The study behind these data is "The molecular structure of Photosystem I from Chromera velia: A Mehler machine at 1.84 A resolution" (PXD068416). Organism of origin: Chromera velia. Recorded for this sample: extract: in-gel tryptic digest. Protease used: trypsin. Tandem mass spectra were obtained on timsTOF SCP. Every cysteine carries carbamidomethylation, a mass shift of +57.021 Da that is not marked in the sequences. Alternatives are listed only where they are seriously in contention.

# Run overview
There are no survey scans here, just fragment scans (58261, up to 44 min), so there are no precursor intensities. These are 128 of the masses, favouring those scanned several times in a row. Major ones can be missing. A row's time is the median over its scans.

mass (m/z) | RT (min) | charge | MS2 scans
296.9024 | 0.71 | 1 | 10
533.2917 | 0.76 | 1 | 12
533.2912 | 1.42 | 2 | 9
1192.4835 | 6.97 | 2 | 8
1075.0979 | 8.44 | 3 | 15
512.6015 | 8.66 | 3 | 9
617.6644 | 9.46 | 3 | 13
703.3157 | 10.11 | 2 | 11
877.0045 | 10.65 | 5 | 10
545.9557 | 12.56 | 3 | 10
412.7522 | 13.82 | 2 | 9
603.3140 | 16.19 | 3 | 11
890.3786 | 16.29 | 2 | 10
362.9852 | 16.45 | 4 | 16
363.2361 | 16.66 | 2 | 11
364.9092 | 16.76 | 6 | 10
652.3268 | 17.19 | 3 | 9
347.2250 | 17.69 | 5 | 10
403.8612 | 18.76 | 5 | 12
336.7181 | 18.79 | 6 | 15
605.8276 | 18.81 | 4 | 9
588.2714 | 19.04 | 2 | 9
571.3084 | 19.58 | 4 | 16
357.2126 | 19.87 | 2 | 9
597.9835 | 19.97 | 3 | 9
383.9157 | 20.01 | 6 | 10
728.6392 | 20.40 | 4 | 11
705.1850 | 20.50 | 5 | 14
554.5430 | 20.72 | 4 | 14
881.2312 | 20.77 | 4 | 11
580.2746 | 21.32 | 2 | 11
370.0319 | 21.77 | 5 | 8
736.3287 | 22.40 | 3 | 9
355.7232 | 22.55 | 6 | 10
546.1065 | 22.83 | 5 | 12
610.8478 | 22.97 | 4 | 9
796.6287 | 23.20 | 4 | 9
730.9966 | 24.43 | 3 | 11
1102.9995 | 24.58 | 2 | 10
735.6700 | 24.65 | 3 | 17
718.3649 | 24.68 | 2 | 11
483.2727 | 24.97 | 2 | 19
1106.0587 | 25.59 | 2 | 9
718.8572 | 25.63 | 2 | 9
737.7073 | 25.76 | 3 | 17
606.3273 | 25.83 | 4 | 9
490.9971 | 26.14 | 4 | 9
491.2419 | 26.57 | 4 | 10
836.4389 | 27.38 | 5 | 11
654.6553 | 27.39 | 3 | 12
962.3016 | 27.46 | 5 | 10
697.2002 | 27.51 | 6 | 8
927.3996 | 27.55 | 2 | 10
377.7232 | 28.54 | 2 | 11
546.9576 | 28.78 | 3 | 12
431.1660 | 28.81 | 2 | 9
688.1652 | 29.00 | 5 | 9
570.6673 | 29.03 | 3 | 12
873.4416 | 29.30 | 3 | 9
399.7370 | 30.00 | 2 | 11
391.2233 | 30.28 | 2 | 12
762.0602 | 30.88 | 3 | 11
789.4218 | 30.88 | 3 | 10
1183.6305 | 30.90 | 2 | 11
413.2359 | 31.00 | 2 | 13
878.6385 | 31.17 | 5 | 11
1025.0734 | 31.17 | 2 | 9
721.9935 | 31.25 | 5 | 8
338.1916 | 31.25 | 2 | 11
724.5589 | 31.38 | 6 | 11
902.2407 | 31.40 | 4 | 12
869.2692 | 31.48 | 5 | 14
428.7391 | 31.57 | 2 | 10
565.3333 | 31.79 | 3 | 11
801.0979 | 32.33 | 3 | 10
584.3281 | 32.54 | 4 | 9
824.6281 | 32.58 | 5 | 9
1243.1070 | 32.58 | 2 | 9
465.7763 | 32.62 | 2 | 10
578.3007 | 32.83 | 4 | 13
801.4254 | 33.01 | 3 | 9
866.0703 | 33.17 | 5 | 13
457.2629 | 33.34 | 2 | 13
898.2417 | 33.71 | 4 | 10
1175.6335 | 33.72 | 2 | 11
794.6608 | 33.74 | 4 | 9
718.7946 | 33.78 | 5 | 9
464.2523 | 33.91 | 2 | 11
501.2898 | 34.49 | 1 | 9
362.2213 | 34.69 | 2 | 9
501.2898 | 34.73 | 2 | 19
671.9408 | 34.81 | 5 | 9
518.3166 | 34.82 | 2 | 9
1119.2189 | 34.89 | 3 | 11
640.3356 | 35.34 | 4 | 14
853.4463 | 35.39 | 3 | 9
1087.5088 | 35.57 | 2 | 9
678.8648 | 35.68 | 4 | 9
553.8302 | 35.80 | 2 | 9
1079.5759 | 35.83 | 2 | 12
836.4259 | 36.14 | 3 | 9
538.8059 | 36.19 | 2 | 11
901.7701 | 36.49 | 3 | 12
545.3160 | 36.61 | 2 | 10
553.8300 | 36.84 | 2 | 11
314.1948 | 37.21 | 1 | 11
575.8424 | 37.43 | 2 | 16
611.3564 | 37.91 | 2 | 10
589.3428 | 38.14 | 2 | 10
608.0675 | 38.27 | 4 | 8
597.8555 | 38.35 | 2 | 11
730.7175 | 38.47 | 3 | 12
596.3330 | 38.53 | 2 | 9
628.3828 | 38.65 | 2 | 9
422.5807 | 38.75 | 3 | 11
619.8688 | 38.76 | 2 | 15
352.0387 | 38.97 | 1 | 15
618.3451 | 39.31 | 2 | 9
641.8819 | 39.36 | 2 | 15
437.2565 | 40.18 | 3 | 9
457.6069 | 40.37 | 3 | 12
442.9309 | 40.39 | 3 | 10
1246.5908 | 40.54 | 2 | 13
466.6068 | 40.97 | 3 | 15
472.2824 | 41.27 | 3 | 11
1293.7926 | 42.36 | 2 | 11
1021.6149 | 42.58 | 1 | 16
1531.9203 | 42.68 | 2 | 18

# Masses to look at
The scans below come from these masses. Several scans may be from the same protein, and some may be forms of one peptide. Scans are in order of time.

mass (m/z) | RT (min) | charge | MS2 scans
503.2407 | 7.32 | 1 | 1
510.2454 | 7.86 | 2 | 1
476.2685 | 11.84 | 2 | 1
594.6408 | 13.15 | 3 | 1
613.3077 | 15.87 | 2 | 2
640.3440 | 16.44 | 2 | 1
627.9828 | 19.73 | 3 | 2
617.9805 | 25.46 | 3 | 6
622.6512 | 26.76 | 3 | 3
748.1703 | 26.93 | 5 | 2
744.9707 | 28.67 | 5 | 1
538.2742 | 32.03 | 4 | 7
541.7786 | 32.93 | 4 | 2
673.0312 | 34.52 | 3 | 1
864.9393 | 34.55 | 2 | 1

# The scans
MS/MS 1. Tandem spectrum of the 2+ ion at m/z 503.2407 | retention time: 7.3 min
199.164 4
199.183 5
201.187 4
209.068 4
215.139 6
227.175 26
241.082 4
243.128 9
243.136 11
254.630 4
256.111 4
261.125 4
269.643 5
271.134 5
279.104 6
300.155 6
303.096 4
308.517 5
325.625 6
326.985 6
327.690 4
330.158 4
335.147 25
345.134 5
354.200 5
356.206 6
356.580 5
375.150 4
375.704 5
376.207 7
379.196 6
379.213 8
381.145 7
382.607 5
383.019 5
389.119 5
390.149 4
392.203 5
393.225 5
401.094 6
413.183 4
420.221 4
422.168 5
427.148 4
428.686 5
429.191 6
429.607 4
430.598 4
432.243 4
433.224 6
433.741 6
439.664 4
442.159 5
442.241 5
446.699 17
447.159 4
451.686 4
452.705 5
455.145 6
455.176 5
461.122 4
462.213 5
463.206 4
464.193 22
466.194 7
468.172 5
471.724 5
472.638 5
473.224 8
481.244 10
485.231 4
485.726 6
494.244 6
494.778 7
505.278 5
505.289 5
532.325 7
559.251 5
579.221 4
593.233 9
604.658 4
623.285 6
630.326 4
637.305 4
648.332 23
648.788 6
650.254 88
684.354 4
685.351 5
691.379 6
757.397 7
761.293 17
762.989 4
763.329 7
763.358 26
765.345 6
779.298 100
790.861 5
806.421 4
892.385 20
Top candidate: LLEGEECR 90%
Fragment ions:
- 335.147: y2
- 464.193: y3
- 593.233: y4
- 650.254: y5
- 325.625: y5^2
- 779.298: y6
- 390.149: y6^2
- 892.385: y7
- 446.699: y7^2
- 227.175: b2
- 447.159: y3-17
- 761.293: y6-18
- 381.145: y6-18^2
- 199.183: a2
- 300.155: internal LEG

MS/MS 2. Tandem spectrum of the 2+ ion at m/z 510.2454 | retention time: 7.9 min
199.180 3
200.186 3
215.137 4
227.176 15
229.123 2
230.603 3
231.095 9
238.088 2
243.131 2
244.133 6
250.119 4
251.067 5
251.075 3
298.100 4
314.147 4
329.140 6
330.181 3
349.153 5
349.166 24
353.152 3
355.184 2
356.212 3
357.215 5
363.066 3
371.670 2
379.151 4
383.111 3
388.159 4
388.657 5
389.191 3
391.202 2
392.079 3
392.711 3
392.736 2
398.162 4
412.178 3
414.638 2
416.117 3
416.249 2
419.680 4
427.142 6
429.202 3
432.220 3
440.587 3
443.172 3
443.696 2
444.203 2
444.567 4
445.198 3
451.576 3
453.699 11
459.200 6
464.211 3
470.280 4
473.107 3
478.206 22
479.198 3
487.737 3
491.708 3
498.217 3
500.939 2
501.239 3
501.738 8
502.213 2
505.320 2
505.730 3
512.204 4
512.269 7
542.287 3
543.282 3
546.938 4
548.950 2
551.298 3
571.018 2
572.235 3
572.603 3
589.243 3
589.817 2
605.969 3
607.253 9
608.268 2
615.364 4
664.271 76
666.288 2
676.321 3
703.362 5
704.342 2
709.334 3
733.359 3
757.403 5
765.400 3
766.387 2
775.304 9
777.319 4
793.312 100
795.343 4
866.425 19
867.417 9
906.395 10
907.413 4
Against scan 1, this peptide measures about 14.01 Da heavier. Recurring here: that scan's b2. Moved by the same mass: scan 1's y2 to 349.166, y3 to 478.206, y4 to 607.253, y5 to 664.271, y6 to 793.312.
Top candidate: LLEGEECR(me) 55%; else LLEGEE(me)CR 35%
Fragment ions under the best match:
- 349.166: y2
- 478.206: y3
- 607.253: y4
- 664.271: y5
- 793.312: y6
- 906.395: y7
- 453.699: y7^2
- 227.176: b2
- 356.212: b3
- 542.287: b5
- 589.243: y4-18
- 775.304: y6-18
- 388.159: y6-18^2
- 445.198: y7-17^2
- 199.180: a2
- 501.239: parent-18^2
- 501.738: parent-17^2

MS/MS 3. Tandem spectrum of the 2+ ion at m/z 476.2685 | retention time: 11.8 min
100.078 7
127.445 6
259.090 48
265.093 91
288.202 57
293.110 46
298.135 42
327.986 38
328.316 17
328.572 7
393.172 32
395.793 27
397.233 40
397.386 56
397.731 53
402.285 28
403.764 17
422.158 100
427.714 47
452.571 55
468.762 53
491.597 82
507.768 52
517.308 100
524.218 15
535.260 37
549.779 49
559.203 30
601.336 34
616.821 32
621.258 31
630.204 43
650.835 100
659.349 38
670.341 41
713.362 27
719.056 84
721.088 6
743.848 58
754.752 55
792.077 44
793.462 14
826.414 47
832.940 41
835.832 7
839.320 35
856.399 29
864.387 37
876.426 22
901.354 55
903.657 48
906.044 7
Top candidate: no peptide assigned

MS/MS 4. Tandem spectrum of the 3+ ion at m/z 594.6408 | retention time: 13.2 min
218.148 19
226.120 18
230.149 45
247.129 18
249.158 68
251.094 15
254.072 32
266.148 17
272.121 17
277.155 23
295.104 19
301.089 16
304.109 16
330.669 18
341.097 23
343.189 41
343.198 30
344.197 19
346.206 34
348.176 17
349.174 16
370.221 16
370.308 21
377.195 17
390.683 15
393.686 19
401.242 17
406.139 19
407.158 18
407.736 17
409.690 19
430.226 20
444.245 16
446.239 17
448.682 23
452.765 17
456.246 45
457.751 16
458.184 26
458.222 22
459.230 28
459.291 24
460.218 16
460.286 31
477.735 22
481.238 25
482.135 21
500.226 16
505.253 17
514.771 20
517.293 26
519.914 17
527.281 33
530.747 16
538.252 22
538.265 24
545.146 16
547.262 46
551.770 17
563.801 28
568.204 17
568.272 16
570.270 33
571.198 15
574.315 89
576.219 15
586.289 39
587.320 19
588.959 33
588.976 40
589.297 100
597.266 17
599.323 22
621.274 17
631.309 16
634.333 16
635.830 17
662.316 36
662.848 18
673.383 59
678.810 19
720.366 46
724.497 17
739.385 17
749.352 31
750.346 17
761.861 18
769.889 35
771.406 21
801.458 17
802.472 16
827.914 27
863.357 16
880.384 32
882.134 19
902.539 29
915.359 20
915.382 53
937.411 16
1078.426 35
Top candidate: KDVDGAYMTKVDLQAK 99%
Fragment ions:
- 218.148: y2
- 346.206: y3
- 459.291: y4
- 230.149: y4^2
- 574.315: y5
- 673.383: y6
- 401.242: y7^2
- 902.539: y8
- 517.293: y9^2
- 634.333: y11^2
- 662.848: y12^2
- 720.366: y13^2
- 769.889: y14^2
- 343.198: b3
- 458.222: b4
- 586.289: b6
- 749.352: b7
- 880.384: b8
- 662.316: b12^2
- 226.120: b2-18
- 568.272: b6-18
- 863.357: b8-17
- 430.226: a4
- 588.959: parent-17^3
- 272.121: internal VDG
- 444.245: internal TKVD
- 456.246: internal VDLQ

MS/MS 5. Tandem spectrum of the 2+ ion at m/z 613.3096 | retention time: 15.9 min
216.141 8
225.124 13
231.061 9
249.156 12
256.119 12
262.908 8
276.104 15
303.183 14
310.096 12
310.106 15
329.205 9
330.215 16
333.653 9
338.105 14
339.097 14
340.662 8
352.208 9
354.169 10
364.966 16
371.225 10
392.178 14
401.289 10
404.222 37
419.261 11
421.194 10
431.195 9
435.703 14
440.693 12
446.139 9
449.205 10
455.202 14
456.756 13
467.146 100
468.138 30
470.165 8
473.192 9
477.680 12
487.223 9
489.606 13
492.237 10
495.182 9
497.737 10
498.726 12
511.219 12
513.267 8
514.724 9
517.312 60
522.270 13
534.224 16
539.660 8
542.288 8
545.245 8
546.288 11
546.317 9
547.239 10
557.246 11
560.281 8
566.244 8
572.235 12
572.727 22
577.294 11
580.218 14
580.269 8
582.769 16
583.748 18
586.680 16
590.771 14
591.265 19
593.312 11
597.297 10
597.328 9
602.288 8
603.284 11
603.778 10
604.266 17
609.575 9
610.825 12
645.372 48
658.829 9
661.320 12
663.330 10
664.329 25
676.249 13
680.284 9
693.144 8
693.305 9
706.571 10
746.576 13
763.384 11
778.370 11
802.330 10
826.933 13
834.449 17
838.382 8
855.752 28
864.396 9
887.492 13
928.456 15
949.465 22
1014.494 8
Top candidate: YLDGLTAERTS 60%
Fragment ions:
- 492.237: y4
- 664.329: y6
- 949.465: y9
- 392.178: b3
- 449.205: b4
- 663.330: b6
- 431.195: b4-18
- 249.156: a2

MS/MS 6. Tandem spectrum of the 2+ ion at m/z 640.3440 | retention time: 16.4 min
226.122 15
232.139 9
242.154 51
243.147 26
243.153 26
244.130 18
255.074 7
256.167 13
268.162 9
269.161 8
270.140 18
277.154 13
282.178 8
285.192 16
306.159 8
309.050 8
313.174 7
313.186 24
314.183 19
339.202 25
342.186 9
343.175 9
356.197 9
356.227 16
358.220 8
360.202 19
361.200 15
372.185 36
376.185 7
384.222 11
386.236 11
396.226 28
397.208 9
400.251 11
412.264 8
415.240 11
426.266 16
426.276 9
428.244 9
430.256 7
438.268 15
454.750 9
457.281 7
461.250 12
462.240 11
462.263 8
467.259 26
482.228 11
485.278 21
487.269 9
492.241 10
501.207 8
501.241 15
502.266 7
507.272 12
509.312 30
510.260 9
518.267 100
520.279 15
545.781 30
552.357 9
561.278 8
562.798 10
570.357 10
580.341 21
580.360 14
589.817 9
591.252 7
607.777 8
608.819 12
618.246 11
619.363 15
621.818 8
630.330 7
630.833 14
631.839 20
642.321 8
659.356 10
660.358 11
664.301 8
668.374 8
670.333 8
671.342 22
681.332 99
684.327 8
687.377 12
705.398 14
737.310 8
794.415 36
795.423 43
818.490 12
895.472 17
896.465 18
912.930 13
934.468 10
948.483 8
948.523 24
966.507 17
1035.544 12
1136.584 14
Top candidate: unidentified

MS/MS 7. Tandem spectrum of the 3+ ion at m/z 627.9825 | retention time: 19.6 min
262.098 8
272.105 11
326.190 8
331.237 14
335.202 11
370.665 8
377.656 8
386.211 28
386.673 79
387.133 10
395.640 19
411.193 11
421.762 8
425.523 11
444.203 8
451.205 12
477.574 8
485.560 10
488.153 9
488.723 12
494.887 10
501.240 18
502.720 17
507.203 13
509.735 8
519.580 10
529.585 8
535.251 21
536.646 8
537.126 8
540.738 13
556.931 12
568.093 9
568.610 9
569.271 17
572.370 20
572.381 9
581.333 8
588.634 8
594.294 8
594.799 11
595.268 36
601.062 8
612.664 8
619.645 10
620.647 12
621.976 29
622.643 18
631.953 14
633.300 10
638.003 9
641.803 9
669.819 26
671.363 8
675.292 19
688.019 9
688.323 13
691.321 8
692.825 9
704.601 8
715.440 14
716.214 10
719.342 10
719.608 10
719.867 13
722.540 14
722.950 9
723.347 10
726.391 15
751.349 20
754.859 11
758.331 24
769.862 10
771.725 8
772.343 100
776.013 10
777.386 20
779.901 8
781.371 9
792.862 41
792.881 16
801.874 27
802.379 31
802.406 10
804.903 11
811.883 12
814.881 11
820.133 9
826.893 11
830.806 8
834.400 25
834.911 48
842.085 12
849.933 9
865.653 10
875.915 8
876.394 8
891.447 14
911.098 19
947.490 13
Top candidate: TLNDM(ox)RQEYE(me)QLIAK 35%
Fragment ions:
- 331.237: y3
- 572.381: y5
- 715.440: y6
- 719.867: y11^2
- 777.386: y12^2
- 834.400: y13^2
- 444.203: b4
- 502.720: b8^2
- 802.406: y13-64^2
- 621.976: parent-18^3

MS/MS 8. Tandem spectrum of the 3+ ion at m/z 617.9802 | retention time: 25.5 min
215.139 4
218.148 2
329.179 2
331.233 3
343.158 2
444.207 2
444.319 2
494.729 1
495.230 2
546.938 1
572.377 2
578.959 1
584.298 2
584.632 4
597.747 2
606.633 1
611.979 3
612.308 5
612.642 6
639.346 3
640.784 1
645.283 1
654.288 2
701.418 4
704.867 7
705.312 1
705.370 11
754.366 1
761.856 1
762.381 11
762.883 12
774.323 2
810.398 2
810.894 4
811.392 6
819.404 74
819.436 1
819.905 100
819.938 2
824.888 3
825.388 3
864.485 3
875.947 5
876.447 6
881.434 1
Top candidate: TLNDMRQEYEQLIAK 99%
Fragment ions:
- 218.148: y2
- 331.233: y3
- 444.319: y4
- 572.377: y5
- 701.418: y6
- 864.485: y7
- 639.346: y10^2
- 704.867: y11^2
- 762.381: y12^2
- 819.404: y13^2
- 875.947: y14^2
- 584.298: y14^3
- 215.139: b2
- 329.179: b3
- 444.207: b4
- 494.729: b8^2
- 640.784: b10^2
- 810.398: y13-18^2
- 810.894: y13-17^2
- 611.979: parent-18^3
- 612.308: parent-17^3
- 584.632: y14^3 13C
- 612.642: parent-17^3 13C
- 705.370: y11^2 13C
- 762.883: y12^2 13C
- 811.392: y13-17^2 13C
- 819.905: y13^2 13C
- 876.447: y14^2 13C

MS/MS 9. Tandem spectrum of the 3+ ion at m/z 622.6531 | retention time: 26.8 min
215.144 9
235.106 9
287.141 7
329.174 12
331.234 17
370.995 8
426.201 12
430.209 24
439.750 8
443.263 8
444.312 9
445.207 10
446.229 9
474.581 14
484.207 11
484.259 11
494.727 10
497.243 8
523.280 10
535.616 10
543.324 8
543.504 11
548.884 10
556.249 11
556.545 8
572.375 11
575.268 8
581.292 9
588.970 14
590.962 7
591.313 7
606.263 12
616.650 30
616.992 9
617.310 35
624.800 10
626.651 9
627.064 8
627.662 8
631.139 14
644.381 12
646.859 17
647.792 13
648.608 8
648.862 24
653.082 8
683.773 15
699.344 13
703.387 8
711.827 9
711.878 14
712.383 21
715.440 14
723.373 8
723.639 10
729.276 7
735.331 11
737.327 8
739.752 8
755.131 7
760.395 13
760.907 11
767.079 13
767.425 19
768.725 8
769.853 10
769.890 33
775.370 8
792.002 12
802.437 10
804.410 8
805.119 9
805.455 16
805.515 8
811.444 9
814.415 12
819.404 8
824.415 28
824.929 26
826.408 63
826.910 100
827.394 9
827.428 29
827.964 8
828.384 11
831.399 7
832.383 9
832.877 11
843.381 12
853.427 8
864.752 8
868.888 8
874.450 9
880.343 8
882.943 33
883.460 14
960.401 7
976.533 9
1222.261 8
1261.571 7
Compared with scan 8, the neutral mass is about 14.02 Da heavier. The peaks in common include that scan's b8^2, y3, y4 and y5. Moved by the same mass, divided by the ion's charge: scan 8's b10^2 to 647.792, y6 to 715.440, y11^2 to 711.878, y13^2 to 826.408, y14^2 to 882.943.
Top candidate: TLNDMRQEYE(me)QLIAK 90%
Fragment ions:
- 331.234: y3
- 444.312: y4
- 572.375: y5
- 715.440: y6
- 439.750: y7^2
- 711.878: y11^2
- 826.408: y13^2
- 882.943: y14^2
- 588.970: y14^3
- 430.209: b7^2
- 494.727: b8^2
- 647.792: b10^2
- 711.827: b11^2
- 760.395: y12-18^2
- 874.450: y14-17^2
- 426.201: b4-18
- 616.650: parent-18^3
- 712.383: y11^2 13C
- 826.910: y13^2 13C

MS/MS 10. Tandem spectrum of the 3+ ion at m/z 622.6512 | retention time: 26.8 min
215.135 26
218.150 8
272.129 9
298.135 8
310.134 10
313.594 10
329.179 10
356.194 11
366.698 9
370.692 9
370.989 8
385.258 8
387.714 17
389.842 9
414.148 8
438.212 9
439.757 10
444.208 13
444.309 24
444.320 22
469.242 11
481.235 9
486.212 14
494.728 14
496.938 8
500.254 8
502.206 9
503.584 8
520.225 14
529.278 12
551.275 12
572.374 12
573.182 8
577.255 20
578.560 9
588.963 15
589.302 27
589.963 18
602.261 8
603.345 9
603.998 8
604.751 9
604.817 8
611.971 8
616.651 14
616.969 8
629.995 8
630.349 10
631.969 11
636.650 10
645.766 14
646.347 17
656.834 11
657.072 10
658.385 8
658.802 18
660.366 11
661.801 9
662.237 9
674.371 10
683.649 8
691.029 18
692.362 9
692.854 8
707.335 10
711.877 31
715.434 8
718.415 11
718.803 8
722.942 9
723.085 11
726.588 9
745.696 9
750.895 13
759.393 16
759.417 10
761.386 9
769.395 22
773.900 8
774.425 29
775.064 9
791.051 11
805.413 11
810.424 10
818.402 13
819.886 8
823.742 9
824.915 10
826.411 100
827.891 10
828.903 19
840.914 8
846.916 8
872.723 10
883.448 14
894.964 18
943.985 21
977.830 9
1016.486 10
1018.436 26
Same precursor as scan 9 and at about the same time. The peaks in common include that scan's b8^2, y4, y5, y6, y7^2, y11^2 and y13^2.
Top candidate: TLNDMRQEYE(me)QLIAK 90%
Fragment ions:
- 218.150: y2
- 444.320: y4
- 572.374: y5
- 715.434: y6
- 439.757: y7^2
- 646.347: y10^2
- 711.877: y11^2
- 769.395: y12^2
- 826.411: y13^2
- 551.275: y13^3
- 215.135: b2
- 329.179: b3
- 444.208: b4
- 494.728: b8^2
- 824.915: b13^2
- 486.212: b8-17^2
- 616.651: parent-18^3
- 616.969: parent-17^3

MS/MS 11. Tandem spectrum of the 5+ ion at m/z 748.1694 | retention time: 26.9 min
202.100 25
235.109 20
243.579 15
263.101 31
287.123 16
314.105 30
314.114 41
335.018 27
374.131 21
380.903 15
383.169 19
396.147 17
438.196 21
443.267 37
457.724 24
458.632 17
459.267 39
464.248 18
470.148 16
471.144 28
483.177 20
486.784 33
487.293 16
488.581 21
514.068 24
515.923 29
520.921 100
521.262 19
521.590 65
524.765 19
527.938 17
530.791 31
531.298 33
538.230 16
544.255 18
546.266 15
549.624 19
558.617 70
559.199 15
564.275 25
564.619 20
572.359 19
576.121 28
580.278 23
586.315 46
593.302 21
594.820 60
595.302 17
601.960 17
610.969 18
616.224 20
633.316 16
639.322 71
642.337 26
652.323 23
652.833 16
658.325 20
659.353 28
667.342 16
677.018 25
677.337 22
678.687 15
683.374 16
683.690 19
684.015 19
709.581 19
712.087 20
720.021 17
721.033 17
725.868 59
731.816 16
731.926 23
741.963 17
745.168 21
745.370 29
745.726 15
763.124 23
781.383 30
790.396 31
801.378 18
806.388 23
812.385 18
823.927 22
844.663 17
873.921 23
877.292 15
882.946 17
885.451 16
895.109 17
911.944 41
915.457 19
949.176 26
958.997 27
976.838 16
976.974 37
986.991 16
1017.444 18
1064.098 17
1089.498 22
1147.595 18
Top candidate: M(ox)RLEKEIETYHNLLEGGQEDFESSGAGKIGLGGR 90%
Fragment ions:
- 459.267: y5
- 572.359: y6
- 443.267: y10^2
- 486.784: y11^2
- 594.820: y13^2
- 725.868: y15^2
- 790.396: y16^2
- 882.946: y18^2
- 546.266: b4
- 520.921: b12^3
- 558.617: b13^3
- 639.322: b15^3
- 986.991: b16^2
- 658.325: b16^3
- 677.337: b17^3
- 720.021: b18^3
- 801.378: b20^3
- 586.315: y13-17^2
- 659.353: y14-18^2
- 781.383: y16-18^2
- 873.921: y18-18^2
- 287.123: b2-17
- 885.451: b14-17^2

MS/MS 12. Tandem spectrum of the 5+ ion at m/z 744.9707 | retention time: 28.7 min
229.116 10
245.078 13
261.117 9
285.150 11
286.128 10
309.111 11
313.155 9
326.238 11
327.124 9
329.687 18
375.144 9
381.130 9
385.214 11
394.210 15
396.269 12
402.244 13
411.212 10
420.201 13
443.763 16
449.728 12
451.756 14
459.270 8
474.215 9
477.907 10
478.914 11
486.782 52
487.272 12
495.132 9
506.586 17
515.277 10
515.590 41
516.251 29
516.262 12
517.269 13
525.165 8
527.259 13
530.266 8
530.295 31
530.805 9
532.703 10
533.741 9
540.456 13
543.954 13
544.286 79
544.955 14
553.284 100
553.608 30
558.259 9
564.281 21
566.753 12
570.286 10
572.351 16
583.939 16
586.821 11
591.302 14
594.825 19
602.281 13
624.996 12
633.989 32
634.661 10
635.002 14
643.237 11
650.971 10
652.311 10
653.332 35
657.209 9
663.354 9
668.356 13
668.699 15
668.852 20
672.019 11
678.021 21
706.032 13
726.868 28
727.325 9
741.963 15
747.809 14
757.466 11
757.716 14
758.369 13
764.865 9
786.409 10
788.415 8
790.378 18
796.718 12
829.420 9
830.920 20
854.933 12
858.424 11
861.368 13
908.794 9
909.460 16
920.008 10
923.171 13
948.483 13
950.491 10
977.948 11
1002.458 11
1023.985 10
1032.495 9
Against scan 11, this peptide measures about 15.99 Da lighter. The peaks in common include that scan's y5, y6, y11^2, y13^2 and y16^2. Shifted by that mass, divided by the ion's charge: that scan's b4 to 530.266, b12^3 to 515.590, b13^3 to 553.284, b15^3 to 633.989, b17^3 to 672.019.
Top candidate: MRLEKEIETYHNLLEGGQEDFESSGAGKIGLGGR 99%
Fragment ions:
- 402.244: y4
- 459.270: y5
- 572.351: y6
- 757.466: y8
- 486.782: y11^2
- 530.295: y12^2
- 594.825: y13^2
- 668.356: y14^2
- 790.378: y16^2
- 527.259: y16^3
- 650.971: y20^3
- 1032.495: y21^2
- 530.266: b4
- 329.687: b5^2
- 394.210: b6^2
- 515.277: b8^2
- 515.590: b12^3
- 829.420: b13^2
- 553.284: b13^3
- 950.491: b15^2
- 633.989: b15^3
- 672.019: b17^3
- 757.716: b19^3
- 385.214: y4-17
- 1023.985: y21-17^2
- 668.852: y14^2 13C

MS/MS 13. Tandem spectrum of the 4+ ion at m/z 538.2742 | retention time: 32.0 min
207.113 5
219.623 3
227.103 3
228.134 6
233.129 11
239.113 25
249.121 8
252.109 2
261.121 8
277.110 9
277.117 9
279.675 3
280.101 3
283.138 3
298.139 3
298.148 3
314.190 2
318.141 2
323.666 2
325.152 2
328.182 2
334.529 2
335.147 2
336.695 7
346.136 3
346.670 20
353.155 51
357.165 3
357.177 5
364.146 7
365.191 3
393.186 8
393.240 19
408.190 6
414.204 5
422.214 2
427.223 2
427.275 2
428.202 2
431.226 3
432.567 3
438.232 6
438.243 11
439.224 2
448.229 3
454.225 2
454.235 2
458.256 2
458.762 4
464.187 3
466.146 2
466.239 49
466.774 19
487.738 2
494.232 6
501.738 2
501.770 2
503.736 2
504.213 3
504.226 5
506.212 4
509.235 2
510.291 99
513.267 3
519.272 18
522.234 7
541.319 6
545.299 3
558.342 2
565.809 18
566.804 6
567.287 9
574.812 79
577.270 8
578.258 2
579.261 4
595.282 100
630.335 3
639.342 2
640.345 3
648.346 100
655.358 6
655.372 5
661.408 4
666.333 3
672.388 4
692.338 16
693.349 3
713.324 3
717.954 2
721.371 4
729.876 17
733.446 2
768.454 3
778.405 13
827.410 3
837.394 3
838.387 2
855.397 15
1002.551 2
Top candidate: THNLEPYFESFINNLRR 99%
Fragment ions:
- 558.342: y4
- 279.675: y4^2
- 672.388: y5
- 336.695: y5^2
- 393.240: y6^2
- 466.774: y7^2
- 510.291: y8^2
- 574.812: y9^2
- 648.346: y10^2
- 432.567: y10^3
- 729.876: y11^2
- 778.405: y12^2
- 519.272: y12^3
- 239.113: b2
- 353.155: b3
- 466.239: b4
- 595.282: b5
- 298.148: b5^2
- 692.338: b6
- 346.670: b6^2
- 855.397: b7
- 428.202: b7^2
- 501.738: b8^2
- 314.190: y2-17
- 427.275: y3-17
- 541.319: y4-17
- 655.358: y5-17
- 328.182: y5-17^2
- 768.454: y6-17
- 458.256: y7-17^2
- 1002.551: y8-17
- 501.770: y8-17^2
- 565.809: y9-18^2
- 639.342: y10-18^2
- 721.371: y11-17^2
- 335.147: b3-18
- 448.229: b4-18
- 577.270: b5-18
- 578.258: b5-17
- 837.394: b7-18
- 438.243: a4
- 567.287: a5
- 227.103: internal EP
- 228.134: internal NL
- 233.129: internal PY-28
- 249.121: internal FE-28
- 252.109: internal HN
- 261.121: internal PY
- 277.117: internal FE
- 357.177: internal NLE
- 365.191: internal HNL
- 408.190: internal PYF
- 494.232: internal HNLE

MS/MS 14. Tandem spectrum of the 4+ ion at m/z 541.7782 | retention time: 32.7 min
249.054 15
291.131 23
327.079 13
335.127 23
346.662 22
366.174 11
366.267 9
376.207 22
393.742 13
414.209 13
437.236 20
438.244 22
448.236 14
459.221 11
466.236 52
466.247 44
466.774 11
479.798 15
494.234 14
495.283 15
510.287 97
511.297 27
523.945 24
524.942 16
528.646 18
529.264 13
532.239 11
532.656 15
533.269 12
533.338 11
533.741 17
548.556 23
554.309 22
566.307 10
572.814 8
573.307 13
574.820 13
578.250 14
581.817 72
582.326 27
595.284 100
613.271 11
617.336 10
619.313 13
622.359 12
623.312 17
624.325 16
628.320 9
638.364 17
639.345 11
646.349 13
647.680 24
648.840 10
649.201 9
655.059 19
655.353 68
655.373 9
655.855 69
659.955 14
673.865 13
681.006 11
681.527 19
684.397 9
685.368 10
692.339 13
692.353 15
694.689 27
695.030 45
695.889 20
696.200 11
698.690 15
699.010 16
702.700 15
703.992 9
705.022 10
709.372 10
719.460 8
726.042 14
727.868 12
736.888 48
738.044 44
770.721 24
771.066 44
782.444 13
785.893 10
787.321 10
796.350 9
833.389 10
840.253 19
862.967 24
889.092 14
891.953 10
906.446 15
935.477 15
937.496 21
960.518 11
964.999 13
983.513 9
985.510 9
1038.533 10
Top candidate: THNLEPYFE(me)SFINNLRR 40%
Fragment ions:
- 466.774: y7^2
- 510.287: y8^2
- 581.817: y9^2
- 655.353: y10^2
- 437.236: y10^3
- 736.888: y11^2
- 523.945: y12^3
- 466.236: b4
- 595.284: b5
- 692.339: b6
- 655.373: y5-17
- 572.814: y9-18^2
- 573.307: y9-17^2
- 646.349: y10-18^2
- 727.868: y11-18^2
- 448.236: b4-18
- 578.250: b5-17
- 438.244: a4
- 494.234: internal HNLE
- 655.855: y10^2 13C

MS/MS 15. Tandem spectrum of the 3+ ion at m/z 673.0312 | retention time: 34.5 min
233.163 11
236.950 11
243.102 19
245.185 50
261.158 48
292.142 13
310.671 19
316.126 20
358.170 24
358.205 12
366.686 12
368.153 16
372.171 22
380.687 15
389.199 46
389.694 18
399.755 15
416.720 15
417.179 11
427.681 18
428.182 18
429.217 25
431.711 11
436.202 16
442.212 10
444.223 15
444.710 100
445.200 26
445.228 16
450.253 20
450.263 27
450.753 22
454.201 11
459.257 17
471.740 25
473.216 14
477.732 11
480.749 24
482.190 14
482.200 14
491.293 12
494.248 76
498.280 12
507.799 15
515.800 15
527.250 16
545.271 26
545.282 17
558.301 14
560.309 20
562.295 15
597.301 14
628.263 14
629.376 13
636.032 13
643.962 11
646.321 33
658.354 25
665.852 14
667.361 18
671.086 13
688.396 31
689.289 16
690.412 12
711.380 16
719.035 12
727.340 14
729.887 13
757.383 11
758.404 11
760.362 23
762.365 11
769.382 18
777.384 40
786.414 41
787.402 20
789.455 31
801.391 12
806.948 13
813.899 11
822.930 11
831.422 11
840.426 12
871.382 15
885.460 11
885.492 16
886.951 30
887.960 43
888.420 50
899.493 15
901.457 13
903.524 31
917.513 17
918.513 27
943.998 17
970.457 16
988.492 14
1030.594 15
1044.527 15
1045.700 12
Top candidate: FLEQQNQVLQTKWELL 99%
Fragment ions:
- 245.185: y2
- 560.309: y4
- 688.396: y5
- 789.455: y6
- 917.513: y7
- 459.257: y7^2
- 1030.594: y8
- 515.800: y8^2
- 629.376: y10^2
- 261.158: b2
- 646.321: b5
- 760.362: b6
- 888.420: b7
- 886.951: b14^2
- 899.493: y7-18
- 450.253: y7-18^2
- 450.753: y7-17^2
- 871.382: b7-17
- 970.457: b8-17
- 233.163: a2
- 667.361: parent-17^3
- 444.223: internal KWE
- 545.271: internal TKWE

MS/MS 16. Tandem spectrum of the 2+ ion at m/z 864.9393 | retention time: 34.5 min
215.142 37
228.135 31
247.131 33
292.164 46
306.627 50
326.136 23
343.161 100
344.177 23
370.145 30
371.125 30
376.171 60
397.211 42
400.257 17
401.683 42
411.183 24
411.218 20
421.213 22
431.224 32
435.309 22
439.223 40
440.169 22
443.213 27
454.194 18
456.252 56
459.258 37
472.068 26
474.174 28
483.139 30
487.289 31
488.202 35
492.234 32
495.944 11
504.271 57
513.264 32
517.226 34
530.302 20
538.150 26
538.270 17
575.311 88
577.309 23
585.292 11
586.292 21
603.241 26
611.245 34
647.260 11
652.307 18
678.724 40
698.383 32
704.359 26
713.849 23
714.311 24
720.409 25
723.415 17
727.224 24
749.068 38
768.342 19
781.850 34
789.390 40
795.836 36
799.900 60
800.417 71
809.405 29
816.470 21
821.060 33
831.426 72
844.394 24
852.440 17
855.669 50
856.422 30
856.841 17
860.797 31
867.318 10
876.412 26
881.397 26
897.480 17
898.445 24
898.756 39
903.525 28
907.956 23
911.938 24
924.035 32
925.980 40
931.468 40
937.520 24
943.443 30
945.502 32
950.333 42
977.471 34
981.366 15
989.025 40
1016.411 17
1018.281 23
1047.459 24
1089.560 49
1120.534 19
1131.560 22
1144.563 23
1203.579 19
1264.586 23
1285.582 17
Top candidate: LNDLEEALQQAKEDL 99%
Fragment ions:
- 247.131: y2
- 376.171: y3
- 504.271: y4
- 575.311: y5
- 831.426: y7
- 1144.563: y10
- 228.135: b2
- 343.161: b3
- 456.252: b4
- 585.292: b5
- 898.445: b8
- 799.900: y14-17^2
- 326.136: b3-17
- 439.223: b4-17
- 768.342: b7-17
- 856.422: parent-17^2
- 443.213: internal LEEA

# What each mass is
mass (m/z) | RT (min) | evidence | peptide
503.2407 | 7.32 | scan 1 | LLEGEECR
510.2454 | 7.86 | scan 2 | LLEGEECR(me) (site uncertain)
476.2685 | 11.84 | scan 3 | unassigned
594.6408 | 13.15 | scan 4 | KDVDGAYMTKVDLQAK
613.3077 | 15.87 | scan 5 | YLDGLTAERTS (uncertain)
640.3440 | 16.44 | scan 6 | unassigned
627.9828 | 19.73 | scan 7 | TLNDM(ox)RQEYE(me)QLIAK (only a guess)
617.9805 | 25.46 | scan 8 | TLNDMRQEYEQLIAK
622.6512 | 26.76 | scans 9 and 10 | TLNDMRQEYE(me)QLIAK
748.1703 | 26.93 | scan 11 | M(ox)RLEKEIETYHNLLEGGQEDFESSGAGKIGLGGR
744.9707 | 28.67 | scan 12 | MRLEKEIETYHNLLEGGQEDFESSGAGKIGLGGR
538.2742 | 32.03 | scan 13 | THNLEPYFESFINNLRR
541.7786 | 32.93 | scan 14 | THNLEPYFE(me)SFINNLRR (only a guess)
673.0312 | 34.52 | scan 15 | FLEQQNQVLQTKWELL
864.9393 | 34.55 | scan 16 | LNDLEEALQQAKEDL